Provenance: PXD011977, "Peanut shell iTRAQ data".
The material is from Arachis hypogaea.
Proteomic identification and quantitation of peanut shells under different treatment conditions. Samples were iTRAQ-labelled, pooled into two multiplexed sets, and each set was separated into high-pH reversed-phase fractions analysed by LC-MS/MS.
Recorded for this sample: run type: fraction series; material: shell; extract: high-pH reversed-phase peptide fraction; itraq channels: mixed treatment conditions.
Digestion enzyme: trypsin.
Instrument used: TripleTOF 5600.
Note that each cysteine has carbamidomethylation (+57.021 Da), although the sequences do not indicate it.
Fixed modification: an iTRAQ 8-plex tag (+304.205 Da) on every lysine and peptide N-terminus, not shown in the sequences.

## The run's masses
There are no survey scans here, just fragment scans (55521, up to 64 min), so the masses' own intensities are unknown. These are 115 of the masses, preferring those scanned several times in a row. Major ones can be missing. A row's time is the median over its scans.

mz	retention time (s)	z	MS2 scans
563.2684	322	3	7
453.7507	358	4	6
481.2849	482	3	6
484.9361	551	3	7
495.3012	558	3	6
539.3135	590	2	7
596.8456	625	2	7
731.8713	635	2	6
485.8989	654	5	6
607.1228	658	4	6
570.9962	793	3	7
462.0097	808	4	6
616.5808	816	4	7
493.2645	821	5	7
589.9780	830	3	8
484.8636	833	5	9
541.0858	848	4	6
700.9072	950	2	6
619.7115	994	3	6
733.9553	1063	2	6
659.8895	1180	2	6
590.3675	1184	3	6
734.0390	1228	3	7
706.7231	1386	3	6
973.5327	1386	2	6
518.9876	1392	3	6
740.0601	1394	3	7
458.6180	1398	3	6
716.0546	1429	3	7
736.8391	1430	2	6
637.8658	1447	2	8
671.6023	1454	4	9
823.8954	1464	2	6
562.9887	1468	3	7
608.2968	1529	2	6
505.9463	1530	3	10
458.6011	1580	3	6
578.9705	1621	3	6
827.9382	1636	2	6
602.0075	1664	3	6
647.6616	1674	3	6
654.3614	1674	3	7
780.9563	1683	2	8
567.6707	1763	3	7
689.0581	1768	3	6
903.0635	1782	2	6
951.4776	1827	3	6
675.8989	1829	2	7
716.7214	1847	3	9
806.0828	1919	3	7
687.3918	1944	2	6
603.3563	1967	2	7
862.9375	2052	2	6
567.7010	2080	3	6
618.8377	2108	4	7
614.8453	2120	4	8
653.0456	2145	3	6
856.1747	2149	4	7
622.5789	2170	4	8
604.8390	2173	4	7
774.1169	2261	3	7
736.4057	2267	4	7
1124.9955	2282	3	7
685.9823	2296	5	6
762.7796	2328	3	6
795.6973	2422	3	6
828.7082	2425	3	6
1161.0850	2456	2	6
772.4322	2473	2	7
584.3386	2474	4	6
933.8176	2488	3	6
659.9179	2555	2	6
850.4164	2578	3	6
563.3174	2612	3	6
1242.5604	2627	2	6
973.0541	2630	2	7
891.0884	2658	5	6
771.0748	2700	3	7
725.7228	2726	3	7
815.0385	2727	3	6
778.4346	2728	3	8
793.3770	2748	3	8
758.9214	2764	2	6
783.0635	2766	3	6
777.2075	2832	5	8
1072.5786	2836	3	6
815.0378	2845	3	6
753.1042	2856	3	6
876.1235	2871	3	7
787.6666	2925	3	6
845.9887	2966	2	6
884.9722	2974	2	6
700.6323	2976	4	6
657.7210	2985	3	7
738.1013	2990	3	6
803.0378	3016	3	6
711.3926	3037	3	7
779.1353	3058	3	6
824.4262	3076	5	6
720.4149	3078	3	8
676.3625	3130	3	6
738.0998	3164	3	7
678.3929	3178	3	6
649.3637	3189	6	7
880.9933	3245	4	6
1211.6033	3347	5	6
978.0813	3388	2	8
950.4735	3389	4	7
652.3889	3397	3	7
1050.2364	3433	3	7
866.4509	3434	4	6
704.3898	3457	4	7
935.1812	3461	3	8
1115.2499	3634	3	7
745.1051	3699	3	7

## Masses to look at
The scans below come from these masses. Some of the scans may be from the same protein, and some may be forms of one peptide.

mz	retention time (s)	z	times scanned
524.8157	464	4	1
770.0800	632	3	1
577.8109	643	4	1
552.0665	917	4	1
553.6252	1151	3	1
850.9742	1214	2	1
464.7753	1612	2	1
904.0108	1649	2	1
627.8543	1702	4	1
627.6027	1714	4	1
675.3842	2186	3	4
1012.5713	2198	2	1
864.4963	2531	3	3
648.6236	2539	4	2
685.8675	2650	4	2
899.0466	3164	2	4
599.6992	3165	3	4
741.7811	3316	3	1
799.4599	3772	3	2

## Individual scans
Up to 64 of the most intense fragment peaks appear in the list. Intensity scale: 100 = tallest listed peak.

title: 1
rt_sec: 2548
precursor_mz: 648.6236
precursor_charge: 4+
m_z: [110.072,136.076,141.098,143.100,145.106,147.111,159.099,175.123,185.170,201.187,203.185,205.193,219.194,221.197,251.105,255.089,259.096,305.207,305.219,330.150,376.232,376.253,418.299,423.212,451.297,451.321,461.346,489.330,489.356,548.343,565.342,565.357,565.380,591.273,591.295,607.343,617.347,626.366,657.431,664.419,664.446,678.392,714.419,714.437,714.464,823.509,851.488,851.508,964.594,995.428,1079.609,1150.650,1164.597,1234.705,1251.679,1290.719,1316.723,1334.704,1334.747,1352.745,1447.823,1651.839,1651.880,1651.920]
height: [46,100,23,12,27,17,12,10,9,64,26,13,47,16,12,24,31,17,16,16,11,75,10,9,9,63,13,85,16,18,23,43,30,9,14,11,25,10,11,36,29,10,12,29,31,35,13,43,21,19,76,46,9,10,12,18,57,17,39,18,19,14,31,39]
Match: ALPAGHLDATTLADYLVNK (0.99)
Peak assignments:
mz,ion
136.076,Imm-Y
489.330,b2
1079.609,b8
376.253,b1
451.321,y1
110.072,Imm-H
1150.650,b9
851.508,b6
565.357,y2
1334.747,b11-H2O
664.419,y3
823.509,a6
1651.880,b14
714.437,b5
617.347,b10-H2O 2+
964.594,b7
1447.823,b12-H2O
1352.745,b11
548.343,y2-NH3
461.346,a2
1251.679,b10
657.431,b4
626.366,b10 2+

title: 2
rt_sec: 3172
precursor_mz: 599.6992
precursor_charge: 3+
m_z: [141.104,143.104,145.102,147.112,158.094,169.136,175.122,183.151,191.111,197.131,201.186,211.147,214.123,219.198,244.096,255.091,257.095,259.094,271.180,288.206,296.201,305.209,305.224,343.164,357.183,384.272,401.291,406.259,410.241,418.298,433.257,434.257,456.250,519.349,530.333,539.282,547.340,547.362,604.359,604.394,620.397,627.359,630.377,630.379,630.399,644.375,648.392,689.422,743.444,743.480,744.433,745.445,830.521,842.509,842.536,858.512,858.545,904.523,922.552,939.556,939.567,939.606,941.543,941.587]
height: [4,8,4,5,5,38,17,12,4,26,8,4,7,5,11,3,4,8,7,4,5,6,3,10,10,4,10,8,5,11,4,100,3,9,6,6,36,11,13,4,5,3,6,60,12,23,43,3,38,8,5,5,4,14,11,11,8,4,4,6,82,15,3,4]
Match: EITPLPVVNELLR (0.99)
Peak assignments:
mz,ion
434.257,b1
939.567,y8
648.392,b3
743.444,y6
169.136,internal-PV-CO
547.340,b2
197.131,internal-PV
644.375,y5
175.122,y1
842.509,y7
183.151,internal-PL-CO
244.096,internal-NE
401.291,y3
343.164,internal-VNE
519.349,a2
406.259,a1
271.180,y2-NH3
530.333,y4
630.377,b3-H2O
539.282,internal-PVVNE
296.201,internal-PVV
158.094,y1-NH3
620.397,a3
410.241,internal-PVVN
745.445,b4
288.206,y2
211.147,internal-PL
922.552,y8-NH3
627.359,y5-NH3
456.250,internal-VNEL

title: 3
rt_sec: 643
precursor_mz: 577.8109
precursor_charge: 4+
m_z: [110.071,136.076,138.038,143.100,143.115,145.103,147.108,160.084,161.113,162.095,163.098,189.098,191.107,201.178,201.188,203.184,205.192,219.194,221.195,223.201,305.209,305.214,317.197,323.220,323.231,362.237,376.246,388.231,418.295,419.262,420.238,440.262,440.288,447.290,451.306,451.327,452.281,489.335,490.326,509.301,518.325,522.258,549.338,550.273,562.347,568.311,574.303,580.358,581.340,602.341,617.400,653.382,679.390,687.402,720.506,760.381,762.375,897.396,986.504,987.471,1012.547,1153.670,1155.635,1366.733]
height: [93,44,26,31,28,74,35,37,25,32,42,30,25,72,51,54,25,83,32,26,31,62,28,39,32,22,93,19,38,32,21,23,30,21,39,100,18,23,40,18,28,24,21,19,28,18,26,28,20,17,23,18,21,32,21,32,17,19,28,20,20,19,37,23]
Match: AAAEDAGKPEWGSTGPR (0.90)
Peak assignments:
mz,ion
376.246,b1
305.214,intact tag
490.326,a3
760.381,y7
518.325,b3
574.303,y6
447.290,b2
653.382,b8-NH3 2+

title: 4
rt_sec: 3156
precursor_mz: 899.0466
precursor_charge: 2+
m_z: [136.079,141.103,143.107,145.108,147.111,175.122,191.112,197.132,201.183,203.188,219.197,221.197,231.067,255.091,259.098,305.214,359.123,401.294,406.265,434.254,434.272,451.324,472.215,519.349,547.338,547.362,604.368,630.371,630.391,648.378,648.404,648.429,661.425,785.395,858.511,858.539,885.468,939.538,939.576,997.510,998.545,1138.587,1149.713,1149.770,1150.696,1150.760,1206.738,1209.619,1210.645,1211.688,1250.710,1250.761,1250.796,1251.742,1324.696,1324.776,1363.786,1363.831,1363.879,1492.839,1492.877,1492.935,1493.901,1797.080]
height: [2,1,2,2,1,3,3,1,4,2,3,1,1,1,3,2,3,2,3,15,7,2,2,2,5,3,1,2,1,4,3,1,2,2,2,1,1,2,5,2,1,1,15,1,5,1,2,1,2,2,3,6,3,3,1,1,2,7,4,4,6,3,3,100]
The same neutral mass as scan 2, at another charge and at about the same time. Recurring here: that scan's b1, b2, b3, y1, y3 and y8.
Match: EITPLPVVNELLR (0.99)
Peak assignments:
mz,ion
1797.080,prec
1149.713,y10
434.254,b1
1363.831,y12
1250.761,y11
547.338,b2
939.576,y8
1492.839,b11-NH3
648.378,b3
175.122,y1
406.265,a1
1250.710,b9-NH3
630.371,b3-H2O
305.214,intact tag
858.511,b5
519.349,a2
401.294,y3

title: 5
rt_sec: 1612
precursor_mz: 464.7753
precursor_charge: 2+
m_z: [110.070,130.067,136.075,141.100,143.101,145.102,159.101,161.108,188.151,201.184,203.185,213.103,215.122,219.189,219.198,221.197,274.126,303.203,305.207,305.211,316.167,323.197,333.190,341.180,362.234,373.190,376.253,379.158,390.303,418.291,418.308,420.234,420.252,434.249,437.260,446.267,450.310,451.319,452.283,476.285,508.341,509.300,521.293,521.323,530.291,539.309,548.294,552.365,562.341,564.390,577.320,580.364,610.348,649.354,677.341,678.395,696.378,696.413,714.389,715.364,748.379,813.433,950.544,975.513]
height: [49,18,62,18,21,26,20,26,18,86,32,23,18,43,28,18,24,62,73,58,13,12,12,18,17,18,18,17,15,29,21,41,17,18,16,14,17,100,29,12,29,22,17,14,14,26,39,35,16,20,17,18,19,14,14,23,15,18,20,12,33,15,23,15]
Match: not identified

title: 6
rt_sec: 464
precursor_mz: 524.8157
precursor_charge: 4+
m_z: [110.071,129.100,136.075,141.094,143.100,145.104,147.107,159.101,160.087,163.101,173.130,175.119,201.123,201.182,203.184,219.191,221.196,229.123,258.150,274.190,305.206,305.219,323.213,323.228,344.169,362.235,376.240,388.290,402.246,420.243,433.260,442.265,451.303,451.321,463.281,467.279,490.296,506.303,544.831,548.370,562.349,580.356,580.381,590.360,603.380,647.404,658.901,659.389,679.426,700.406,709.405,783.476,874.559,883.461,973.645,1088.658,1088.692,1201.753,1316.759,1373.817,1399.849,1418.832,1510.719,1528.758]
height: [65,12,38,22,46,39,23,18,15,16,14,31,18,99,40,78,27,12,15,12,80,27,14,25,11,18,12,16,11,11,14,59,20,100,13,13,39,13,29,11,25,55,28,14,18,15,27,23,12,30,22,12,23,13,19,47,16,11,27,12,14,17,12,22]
Match: HKVDIDTVEK (0.99)
Peak assignments:
mz,ion
451.321,y1
110.071,Imm-H
442.265,b1
580.356,y2
1088.658,b4
700.406,b7-H2O 2+
544.831,b4 2+
658.901,b6 2+
1316.759,b6
562.349,y2-H2O
874.559,b2
709.405,b7 2+
973.645,b3
506.303,b8 3+
679.426,y3
1201.753,b5

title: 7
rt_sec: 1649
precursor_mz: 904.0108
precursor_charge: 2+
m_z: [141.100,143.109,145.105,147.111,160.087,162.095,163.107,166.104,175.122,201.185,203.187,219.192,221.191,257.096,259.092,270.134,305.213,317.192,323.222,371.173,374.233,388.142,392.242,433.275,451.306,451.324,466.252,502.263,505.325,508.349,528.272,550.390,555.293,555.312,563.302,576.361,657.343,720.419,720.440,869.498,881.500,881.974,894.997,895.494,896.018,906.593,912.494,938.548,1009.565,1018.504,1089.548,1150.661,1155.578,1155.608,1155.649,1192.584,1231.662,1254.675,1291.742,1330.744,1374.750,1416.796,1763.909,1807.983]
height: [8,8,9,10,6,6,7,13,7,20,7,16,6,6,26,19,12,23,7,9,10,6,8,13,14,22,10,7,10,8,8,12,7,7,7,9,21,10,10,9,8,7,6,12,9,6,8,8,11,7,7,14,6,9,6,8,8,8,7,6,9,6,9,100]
Match: SLASQFLVPQN(+0.98)AAR (0.55) / SLASQFLVPQNAAR via the M+1 peak (0.40) / SLASQFLVPQ(+0.98)NAAR (0.05)
Peak assignments, assuming the first:
mz,ion
317.192,y3
657.343,y6
1150.661,b8
305.213,intact tag
895.494,prec-NH3 2+
505.325,b2
576.361,b3
869.498,y8
392.242,b1
1231.662,y11
175.122,y1
894.997,prec-H2O 2+

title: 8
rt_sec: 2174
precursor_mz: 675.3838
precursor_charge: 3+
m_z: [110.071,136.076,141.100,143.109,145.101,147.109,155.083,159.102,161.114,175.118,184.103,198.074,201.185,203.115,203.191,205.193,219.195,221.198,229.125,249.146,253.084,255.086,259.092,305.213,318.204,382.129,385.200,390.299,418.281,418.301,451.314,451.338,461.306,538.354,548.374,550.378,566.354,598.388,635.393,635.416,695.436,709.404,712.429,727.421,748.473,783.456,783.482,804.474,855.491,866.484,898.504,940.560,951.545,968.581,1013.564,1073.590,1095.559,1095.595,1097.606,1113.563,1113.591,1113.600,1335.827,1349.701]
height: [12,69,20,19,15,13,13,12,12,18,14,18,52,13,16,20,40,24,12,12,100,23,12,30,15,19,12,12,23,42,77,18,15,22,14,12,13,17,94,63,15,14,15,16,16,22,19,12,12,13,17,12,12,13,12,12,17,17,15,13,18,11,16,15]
Match: IFFAN(+0.98)NTYLPSK (0.90) / IFFANN(+0.98)TYLPSK (0.05)
Peak assignments, assuming the first:
mz,ion
635.393,y3
451.314,y1
136.076,Imm-Y
418.301,b1
305.213,intact tag
538.354,y2
783.482,b4
1113.591,b7
898.504,b5
1095.595,b7-H2O
748.473,y4
712.429,b3
318.204,y3 2+
390.299,a1

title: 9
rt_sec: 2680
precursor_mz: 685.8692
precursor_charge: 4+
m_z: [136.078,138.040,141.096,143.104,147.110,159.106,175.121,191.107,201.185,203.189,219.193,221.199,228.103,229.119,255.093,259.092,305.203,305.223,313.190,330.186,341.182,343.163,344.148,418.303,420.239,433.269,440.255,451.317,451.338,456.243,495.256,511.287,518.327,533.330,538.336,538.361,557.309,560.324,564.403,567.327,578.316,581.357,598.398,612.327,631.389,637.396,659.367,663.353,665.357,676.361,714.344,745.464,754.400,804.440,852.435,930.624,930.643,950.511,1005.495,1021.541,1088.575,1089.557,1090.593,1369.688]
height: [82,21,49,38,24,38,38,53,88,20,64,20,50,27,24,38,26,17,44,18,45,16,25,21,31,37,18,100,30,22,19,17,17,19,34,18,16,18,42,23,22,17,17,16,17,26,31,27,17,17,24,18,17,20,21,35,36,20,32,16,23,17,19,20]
Match: IDLERSTMGETPPAATPMSK (0.45)
Peak assignments:
mz,ion
451.317,y1
418.303,b1
533.330,b2
560.324,b7 2+
538.361,y2

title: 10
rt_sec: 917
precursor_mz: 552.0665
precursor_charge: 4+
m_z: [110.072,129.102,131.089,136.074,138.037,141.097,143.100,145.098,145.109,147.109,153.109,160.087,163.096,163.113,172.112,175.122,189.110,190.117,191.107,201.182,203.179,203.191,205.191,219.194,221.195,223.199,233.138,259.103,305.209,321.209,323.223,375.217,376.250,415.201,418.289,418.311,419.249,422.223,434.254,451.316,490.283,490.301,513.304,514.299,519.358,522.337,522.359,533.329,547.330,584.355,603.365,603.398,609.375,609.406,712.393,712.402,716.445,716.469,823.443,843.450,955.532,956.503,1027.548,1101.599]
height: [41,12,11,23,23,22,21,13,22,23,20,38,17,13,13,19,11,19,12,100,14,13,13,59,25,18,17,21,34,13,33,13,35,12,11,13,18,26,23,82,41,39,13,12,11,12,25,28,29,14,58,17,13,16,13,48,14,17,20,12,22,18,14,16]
Match: AHAQMLAQQSLISAK (0.90)
Peak assignments:
mz,ion
451.316,y1
712.402,b4
110.072,Imm-H
376.250,b1
422.223,b5 2+
522.359,y2
1027.548,b7
584.355,b3
513.304,b2
843.450,b5
418.289,y5 2+

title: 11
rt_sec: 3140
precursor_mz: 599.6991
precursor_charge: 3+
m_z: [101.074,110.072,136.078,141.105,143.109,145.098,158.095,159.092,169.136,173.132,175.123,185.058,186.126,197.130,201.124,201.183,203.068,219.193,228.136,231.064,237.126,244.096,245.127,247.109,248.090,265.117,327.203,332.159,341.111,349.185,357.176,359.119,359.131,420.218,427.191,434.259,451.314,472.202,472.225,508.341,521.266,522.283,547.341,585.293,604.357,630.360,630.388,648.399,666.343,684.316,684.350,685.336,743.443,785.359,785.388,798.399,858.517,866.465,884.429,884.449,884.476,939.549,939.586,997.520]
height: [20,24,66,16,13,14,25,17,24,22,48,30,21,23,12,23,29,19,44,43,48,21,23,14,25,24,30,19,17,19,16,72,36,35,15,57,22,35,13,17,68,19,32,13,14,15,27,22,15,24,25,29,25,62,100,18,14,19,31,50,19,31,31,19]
Same precursor as scan 2. Recurring here: scan 2's b1, b2, b3, y6 and y8.
Match: EITPLPVVNELLR (0.90)
Peak assignments:
mz,ion
434.259,b1
547.341,b2
939.549,y8
630.388,b3-H2O
743.443,y6
158.095,y1-NH3
648.399,b3
858.517,b5

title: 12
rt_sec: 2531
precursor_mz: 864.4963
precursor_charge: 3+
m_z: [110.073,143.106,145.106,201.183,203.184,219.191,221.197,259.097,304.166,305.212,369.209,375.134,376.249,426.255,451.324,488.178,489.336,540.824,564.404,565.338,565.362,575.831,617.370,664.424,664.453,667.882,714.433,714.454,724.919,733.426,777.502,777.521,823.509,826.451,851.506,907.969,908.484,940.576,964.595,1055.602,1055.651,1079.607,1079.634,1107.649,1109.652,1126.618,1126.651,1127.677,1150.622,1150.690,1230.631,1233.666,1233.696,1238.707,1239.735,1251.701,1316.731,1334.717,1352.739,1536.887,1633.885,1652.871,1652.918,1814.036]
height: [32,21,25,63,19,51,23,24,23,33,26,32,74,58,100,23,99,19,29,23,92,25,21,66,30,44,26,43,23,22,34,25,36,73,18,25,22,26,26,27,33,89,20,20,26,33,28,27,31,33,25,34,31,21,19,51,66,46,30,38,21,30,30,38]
Same neutral mass as scan 1, in a different charge state and at about the same time. Recurring here: scan 1's b6, b7, b8, b10, b11, y1, y2 and y3.
Match: ALPAGHLDATTLADYLVNK (0.99)
Peak assignments:
mz,ion
451.324,y1
489.336,b2
565.362,y2
1079.607,b8
376.249,b1
826.451,b14 2+
664.424,y3
426.255,b6 2+
1251.701,b10
1334.717,b11-H2O
667.882,b11-H2O 2+
714.454,b5
1536.887,b13
823.509,a6
305.212,intact tag
110.073,Imm-H
1233.696,b10-H2O
1352.739,b11
1126.651,y7
1055.602,y6
964.595,b7
940.576,y5
575.831,b9 2+
777.521,y4
907.969,b15 2+
733.426,b12 2+
1633.885,b14-H2O
1239.735,y8
851.506,b6

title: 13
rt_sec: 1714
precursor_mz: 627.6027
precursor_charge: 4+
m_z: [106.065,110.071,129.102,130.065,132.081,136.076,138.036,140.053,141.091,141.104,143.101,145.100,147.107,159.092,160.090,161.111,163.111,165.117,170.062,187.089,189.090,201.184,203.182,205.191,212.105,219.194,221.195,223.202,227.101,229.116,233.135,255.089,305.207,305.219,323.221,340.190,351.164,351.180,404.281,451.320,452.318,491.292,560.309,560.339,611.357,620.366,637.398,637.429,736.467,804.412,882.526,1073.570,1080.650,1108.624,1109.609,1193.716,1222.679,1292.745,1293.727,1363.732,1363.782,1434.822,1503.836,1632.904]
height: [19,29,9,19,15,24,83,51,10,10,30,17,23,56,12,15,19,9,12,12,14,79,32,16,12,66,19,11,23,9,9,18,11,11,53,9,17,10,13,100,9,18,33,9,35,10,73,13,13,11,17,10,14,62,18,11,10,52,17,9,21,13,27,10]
Match: IFSVEIDISMQFDLNK (0.25)
Peak assignments:
mz,ion
451.320,y1
1108.624,b7

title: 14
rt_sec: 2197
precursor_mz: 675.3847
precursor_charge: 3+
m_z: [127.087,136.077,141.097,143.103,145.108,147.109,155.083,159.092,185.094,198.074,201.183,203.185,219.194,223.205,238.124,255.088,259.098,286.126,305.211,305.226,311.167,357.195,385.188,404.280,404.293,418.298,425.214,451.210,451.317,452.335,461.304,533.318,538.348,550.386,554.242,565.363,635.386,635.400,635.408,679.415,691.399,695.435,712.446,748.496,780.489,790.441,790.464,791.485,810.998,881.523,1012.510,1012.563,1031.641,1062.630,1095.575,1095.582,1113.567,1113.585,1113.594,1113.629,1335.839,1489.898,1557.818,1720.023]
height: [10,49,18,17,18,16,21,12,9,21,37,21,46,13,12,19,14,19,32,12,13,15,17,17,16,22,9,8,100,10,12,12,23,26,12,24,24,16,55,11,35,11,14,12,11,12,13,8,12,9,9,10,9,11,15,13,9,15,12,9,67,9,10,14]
The same precursor as scan 8 and at about the same time. A modification may sit on another residue here, which would move the fragments between the two sites. Shared peaks include that scan's b1, b7, y1, y2 and y3.
Match: IFFANN(+0.98)TYLPSK (0.55) / IFFAN(+0.98)NTYLPSK (0.40)
Peak assignments, assuming the first:
mz,ion
451.317,y1
136.077,Imm-Y
305.211,intact tag
565.363,b2
538.348,y2
418.298,b1
635.400,y3
1095.575,b7-H2O
1113.585,b7
1012.563,prec 2+

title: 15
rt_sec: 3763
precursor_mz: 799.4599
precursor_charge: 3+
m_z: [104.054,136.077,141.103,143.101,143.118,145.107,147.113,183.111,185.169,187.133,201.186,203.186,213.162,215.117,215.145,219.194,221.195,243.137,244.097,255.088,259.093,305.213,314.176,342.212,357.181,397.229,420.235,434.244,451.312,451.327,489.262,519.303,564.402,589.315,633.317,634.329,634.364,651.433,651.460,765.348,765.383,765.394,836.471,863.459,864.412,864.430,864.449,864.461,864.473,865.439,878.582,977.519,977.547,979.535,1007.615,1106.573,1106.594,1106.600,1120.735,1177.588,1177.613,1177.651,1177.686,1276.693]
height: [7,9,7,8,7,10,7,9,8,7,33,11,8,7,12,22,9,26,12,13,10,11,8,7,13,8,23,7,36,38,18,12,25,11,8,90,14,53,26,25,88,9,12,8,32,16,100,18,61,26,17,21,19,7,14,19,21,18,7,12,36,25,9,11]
Match: DVDMVIEAVIENISLK (0.99)
Peak assignments:
mz,ion
864.449,b5
634.329,b3
765.383,b4
651.433,y3
451.312,y1
1177.613,b8
564.402,y2
420.235,b1
977.519,b6
1106.573,b7
1007.615,y6
519.303,b2
1276.693,b9
305.213,intact tag
104.054,Imm-M

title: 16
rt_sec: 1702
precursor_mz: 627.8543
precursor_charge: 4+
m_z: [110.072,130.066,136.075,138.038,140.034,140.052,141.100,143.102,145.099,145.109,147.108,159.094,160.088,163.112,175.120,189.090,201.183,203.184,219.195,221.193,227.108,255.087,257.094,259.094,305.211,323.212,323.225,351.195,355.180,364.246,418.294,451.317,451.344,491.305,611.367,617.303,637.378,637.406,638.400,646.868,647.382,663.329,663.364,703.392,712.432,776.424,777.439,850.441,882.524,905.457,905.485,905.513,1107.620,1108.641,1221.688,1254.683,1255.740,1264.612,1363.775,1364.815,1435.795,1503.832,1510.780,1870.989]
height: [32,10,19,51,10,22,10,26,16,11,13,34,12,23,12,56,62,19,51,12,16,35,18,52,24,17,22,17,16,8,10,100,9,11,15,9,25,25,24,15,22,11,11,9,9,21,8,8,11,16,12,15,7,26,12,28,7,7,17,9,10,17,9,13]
Match: none found

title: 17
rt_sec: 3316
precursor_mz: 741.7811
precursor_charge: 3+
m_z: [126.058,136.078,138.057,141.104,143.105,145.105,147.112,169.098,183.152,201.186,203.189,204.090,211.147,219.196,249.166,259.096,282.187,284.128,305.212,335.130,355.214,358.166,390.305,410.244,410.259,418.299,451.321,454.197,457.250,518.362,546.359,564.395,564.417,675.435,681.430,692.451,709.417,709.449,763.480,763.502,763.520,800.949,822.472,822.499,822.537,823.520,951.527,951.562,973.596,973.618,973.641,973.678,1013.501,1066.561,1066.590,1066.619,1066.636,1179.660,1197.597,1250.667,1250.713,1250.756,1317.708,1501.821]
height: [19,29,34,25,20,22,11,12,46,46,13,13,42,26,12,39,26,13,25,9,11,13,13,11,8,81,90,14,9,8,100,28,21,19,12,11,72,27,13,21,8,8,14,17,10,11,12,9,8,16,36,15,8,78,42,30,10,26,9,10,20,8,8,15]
Match: IQYIEDLAPLAQLK (0.99)
Peak assignments:
mz,ion
546.359,b2
451.321,y1
418.299,b1
1066.561,b6
709.417,b3
211.147,internal-PL
973.641,y6
136.078,Imm-Y
564.395,y2
1179.660,b7
141.104,internal-AP-CO
305.212,intact tag
763.502,y4
1250.713,b8
675.435,y3-NH3
822.499,b4
390.305,a1
681.430,a3
169.098,internal-AP
410.244,internal-PLAQ
692.451,y3
951.562,b5
518.362,a2

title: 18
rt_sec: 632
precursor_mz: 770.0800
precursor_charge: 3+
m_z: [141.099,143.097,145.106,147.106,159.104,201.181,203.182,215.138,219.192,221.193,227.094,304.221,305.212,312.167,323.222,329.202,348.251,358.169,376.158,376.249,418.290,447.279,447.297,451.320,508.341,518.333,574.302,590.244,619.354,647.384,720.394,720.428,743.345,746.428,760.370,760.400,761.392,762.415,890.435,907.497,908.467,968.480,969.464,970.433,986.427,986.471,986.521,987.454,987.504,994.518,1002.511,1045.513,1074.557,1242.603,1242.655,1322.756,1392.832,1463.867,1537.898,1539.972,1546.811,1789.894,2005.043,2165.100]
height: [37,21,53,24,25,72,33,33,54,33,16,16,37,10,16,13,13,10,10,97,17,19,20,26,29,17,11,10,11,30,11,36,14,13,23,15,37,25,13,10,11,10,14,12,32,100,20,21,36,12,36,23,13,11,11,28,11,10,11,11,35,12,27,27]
The same neutral mass as scan 3, in a different charge state and at about the same time. Shared peaks include scan 3's b1, b2, b3, y6 and y7.
Match: AAAEDAGKPEWGSTGPR (0.99)
Peak assignments:
mz,ion
986.471,y9
376.249,b1
305.212,intact tag
1546.811,y12
1322.756,b8
760.370,y7
447.279,b2
518.333,b3
743.345,y7-NH3
348.251,a1
890.435,b7
574.302,y6
312.167,y3-NH3

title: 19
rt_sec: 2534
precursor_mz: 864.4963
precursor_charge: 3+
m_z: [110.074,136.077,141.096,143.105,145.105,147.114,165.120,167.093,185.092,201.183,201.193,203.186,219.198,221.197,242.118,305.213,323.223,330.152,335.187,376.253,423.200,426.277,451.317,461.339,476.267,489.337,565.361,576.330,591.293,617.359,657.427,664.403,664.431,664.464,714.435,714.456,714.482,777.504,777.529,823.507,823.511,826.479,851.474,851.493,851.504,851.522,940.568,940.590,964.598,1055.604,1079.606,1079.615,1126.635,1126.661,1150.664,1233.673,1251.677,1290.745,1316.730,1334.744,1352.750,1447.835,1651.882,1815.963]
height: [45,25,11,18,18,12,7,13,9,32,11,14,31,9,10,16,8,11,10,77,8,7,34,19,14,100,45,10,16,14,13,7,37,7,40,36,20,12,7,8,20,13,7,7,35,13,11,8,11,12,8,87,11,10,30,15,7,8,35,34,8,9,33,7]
The same precursor as scan 12 and at about the same time. Recurring here: scan 12's b11, y1, y2, y3, y4, y5, y6 and y7.
Match: ALPAGHLDATTLADYLVNK (0.99)
Peak assignments:
mz,ion
489.337,b2
1079.615,b8
376.253,b1
565.361,y2
110.074,Imm-H
714.435,b5
664.431,y3
851.504,b6
451.317,y1
1334.744,b11-H2O
1651.882,b14
1150.664,b9
136.077,Imm-Y
823.511,a6
461.339,a2
305.213,intact tag
591.293,internal-PAGHLD
1233.673,b10-H2O
617.359,b10-H2O 2+
657.427,b4
777.504,y4
1055.604,y6
964.598,b7
1126.635,y7
940.568,y5
1447.835,b12-H2O
423.200,internal-GHLD
1352.750,b11
1251.677,b10

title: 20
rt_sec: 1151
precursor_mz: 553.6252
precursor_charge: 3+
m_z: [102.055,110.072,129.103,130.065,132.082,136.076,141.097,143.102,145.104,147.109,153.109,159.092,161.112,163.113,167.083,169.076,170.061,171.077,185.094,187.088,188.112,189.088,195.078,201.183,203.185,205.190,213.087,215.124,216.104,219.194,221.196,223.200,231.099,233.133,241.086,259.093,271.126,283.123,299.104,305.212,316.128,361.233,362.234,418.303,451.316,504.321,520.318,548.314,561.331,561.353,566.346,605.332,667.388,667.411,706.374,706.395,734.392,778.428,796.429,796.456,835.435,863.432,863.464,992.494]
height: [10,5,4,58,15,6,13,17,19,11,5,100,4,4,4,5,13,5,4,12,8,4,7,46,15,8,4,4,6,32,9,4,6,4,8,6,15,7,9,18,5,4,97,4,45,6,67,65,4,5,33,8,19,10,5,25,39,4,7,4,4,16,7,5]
Match: GWWEETDK (0.99)
Peak assignments:
mz,ion
159.092,Imm-W
362.234,b1
520.318,a2
548.314,b2
451.316,y1
734.392,b3
566.346,y2
706.395,a3
667.388,y3
305.212,intact tag
863.432,b4
102.055,Imm-E
796.429,y4
259.093,internal-EE
231.099,internal-ET
992.494,b5
316.128,internal-WE
213.087,internal-ET-H2O
778.428,y4-H2O
835.435,a4

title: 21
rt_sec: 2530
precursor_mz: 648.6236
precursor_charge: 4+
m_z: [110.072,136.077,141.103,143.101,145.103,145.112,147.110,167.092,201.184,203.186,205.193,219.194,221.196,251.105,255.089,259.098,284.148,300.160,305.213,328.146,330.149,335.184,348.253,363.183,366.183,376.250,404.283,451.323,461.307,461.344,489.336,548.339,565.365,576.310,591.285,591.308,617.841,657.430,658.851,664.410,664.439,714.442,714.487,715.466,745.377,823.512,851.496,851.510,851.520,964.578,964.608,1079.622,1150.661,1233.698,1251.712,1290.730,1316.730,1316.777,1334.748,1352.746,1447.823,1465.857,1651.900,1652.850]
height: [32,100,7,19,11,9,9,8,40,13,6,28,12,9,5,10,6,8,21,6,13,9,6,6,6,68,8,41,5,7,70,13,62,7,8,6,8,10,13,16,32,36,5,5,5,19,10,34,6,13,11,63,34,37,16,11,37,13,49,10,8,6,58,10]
The same precursor as scan 1 and at about the same time. Shared peaks include scan 1's b6, b7, b8, b9, b11, b14, y1 and y2.
Match: ALPAGHLDATTLADYLVNK (0.99)
Peak assignments:
mz,ion
136.077,Imm-Y
489.336,b2
376.250,b1
1079.622,b8
565.365,y2
1651.900,b14
1334.748,b11-H2O
451.323,y1
1233.698,b10-H2O
714.442,b5
1150.661,b9
851.510,b6
110.072,Imm-H
664.439,y3
305.213,intact tag
823.512,a6
1251.712,b10
548.339,y2-NH3
964.578,b7
657.430,b4
1352.746,b11
1447.823,b12-H2O
300.160,internal-LDA
461.344,a2
348.253,a1
363.183,internal-PAGH
1465.857,b12

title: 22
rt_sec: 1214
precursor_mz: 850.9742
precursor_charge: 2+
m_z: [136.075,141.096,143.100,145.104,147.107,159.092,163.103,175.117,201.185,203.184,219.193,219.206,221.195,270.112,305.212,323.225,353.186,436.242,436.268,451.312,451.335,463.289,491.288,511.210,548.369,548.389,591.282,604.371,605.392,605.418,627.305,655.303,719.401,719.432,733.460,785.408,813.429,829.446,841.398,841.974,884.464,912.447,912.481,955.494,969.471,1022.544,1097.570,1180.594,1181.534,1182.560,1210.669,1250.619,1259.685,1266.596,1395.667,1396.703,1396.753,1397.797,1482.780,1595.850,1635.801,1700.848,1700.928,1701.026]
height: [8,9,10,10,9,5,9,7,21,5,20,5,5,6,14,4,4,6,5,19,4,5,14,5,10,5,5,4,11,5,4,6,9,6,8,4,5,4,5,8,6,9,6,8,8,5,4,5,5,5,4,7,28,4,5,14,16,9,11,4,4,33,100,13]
Match: WLDSSEVEK (0.40)
Peak assignments:
mz,ion
1700.928,prec
451.312,y1
305.212,intact tag
491.288,b1
719.401,b3
841.974,prec-H2O 2+
1250.619,b8
159.092,Imm-W
463.289,a1
1097.570,y7
604.371,b2
1210.669,y8
Further peaks fit a co-eluting peptide: MYQGGAGPDMGAGAMDDDVPPSASSGAGPK (4+), giving y2 548.369, y3 605.392, b6 912.447, b7 969.471, y11 1259.685

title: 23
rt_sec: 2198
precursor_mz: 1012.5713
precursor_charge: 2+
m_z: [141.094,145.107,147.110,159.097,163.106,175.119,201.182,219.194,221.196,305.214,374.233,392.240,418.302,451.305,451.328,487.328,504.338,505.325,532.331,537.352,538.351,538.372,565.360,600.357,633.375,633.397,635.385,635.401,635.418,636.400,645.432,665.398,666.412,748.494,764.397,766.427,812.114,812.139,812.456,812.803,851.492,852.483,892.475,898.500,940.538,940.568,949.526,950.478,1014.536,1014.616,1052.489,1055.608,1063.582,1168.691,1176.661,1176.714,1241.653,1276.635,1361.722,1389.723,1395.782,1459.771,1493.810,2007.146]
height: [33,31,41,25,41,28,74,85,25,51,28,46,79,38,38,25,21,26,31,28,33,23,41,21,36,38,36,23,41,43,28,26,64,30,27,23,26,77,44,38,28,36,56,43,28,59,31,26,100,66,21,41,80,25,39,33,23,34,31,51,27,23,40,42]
Same neutral mass as scan 8, in a different charge state and at about the same time. The peaks in common include scan 8's b1, b5, y2 and y3.
Match: IFFAN(+0.98)NTYLPSK (0.95)
Peak assignments:
mz,ion
418.302,b1
305.214,intact tag
1389.723,b9
898.500,b5
565.360,b2
1276.635,b8
538.351,y2
748.494,y4
1459.771,y10
635.401,y3
1241.653,y8

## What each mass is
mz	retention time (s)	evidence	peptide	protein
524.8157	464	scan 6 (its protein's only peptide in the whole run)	HKVDIDTVEK	T-complex protein 1 subunit epsilon (A0A444X0C6) (rests on one peptide)
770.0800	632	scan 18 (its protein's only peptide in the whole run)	AAAEDAGKPEWGSTGPR	Beta-amylase (A0A444Z1U4) (rests on one peptide)
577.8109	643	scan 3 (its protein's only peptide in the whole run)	AAAEDAGKPEWGSTGPR	Beta-amylase (A0A444Z1U4) (rests on one peptide)
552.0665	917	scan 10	AHAQMLAQQSLISAK	argininosuccinate lyase (A0A445BTQ3)
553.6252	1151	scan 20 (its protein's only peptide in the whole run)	GWWEETDK	Ozone-responsive stress-related protein (A0A445CLI3) (rests on one peptide)
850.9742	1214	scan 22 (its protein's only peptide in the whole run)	WLDSSEVEK (only a guess)	Signal peptidase complex subunit 1 (A0A444ZS26), if the peptide is right (rests on one peptide)
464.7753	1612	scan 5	no label	-
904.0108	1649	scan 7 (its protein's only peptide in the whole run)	SLASQFLVPQN(+0.98)AAR (modification uncertain)	SCP domain-containing protein (A0A445AV93) (rests on one peptide)
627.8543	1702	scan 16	no label	-
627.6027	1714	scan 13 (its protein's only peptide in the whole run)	IFSVEIDISMQFDLNK (only a guess)	2-oxo-4-hydroxy-4-carboxy-5-ureidoimidazoline decarboxylase (A0A445DFH4), if the peptide is right (rests on one peptide)
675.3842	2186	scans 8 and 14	IFFAN(+0.98)NTYLPSK (site uncertain)	Lipoxygenase (A0A445BNU6)
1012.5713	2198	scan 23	IFFAN(+0.98)NTYLPSK	Lipoxygenase (A0A445BNU6)
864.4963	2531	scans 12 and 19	ALPAGHLDATTLADYLVNK	argininosuccinate lyase (A0A445BTQ3)
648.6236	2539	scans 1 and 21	ALPAGHLDATTLADYLVNK	argininosuccinate lyase (A0A445BTQ3)
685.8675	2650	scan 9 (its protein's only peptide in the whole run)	IDLERSTMGETPPAATPMSK (only a guess)	Kinesin motor domain-containing protein (A0A444ZAY1), if the peptide is right (rests on one peptide)
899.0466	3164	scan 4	EITPLPVVNELLR	Lipoxygenase (A0A445BNU6)
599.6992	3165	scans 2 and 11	EITPLPVVNELLR	Lipoxygenase (A0A445BNU6)
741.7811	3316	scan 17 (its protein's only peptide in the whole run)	IQYIEDLAPLAQLK	Acidic leucine-rich nuclear phosphoprotein 32-related protein (A0A444Z9Q9) (rests on one peptide)
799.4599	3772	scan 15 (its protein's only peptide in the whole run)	DVDMVIEAVIENISLK	Uncharacterized protein (A0A445AWT5) (rests on one peptide)

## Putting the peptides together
- Scans 1, 10, 12, 19 and 21: 2 peptides of argininosuccinate lyase (Ahy_A08g038550, A0A445BTQ3). These scans cover residues 93-107 and 412-430 of its 512 residues.
- Scans 2, 4, 8, 11, 14 and 23: 2 peptides of Lipoxygenase (Ahy_A09g046047, A0A445BNU6). These scans cover residues 157-168 and 321-333 of its 855 residues.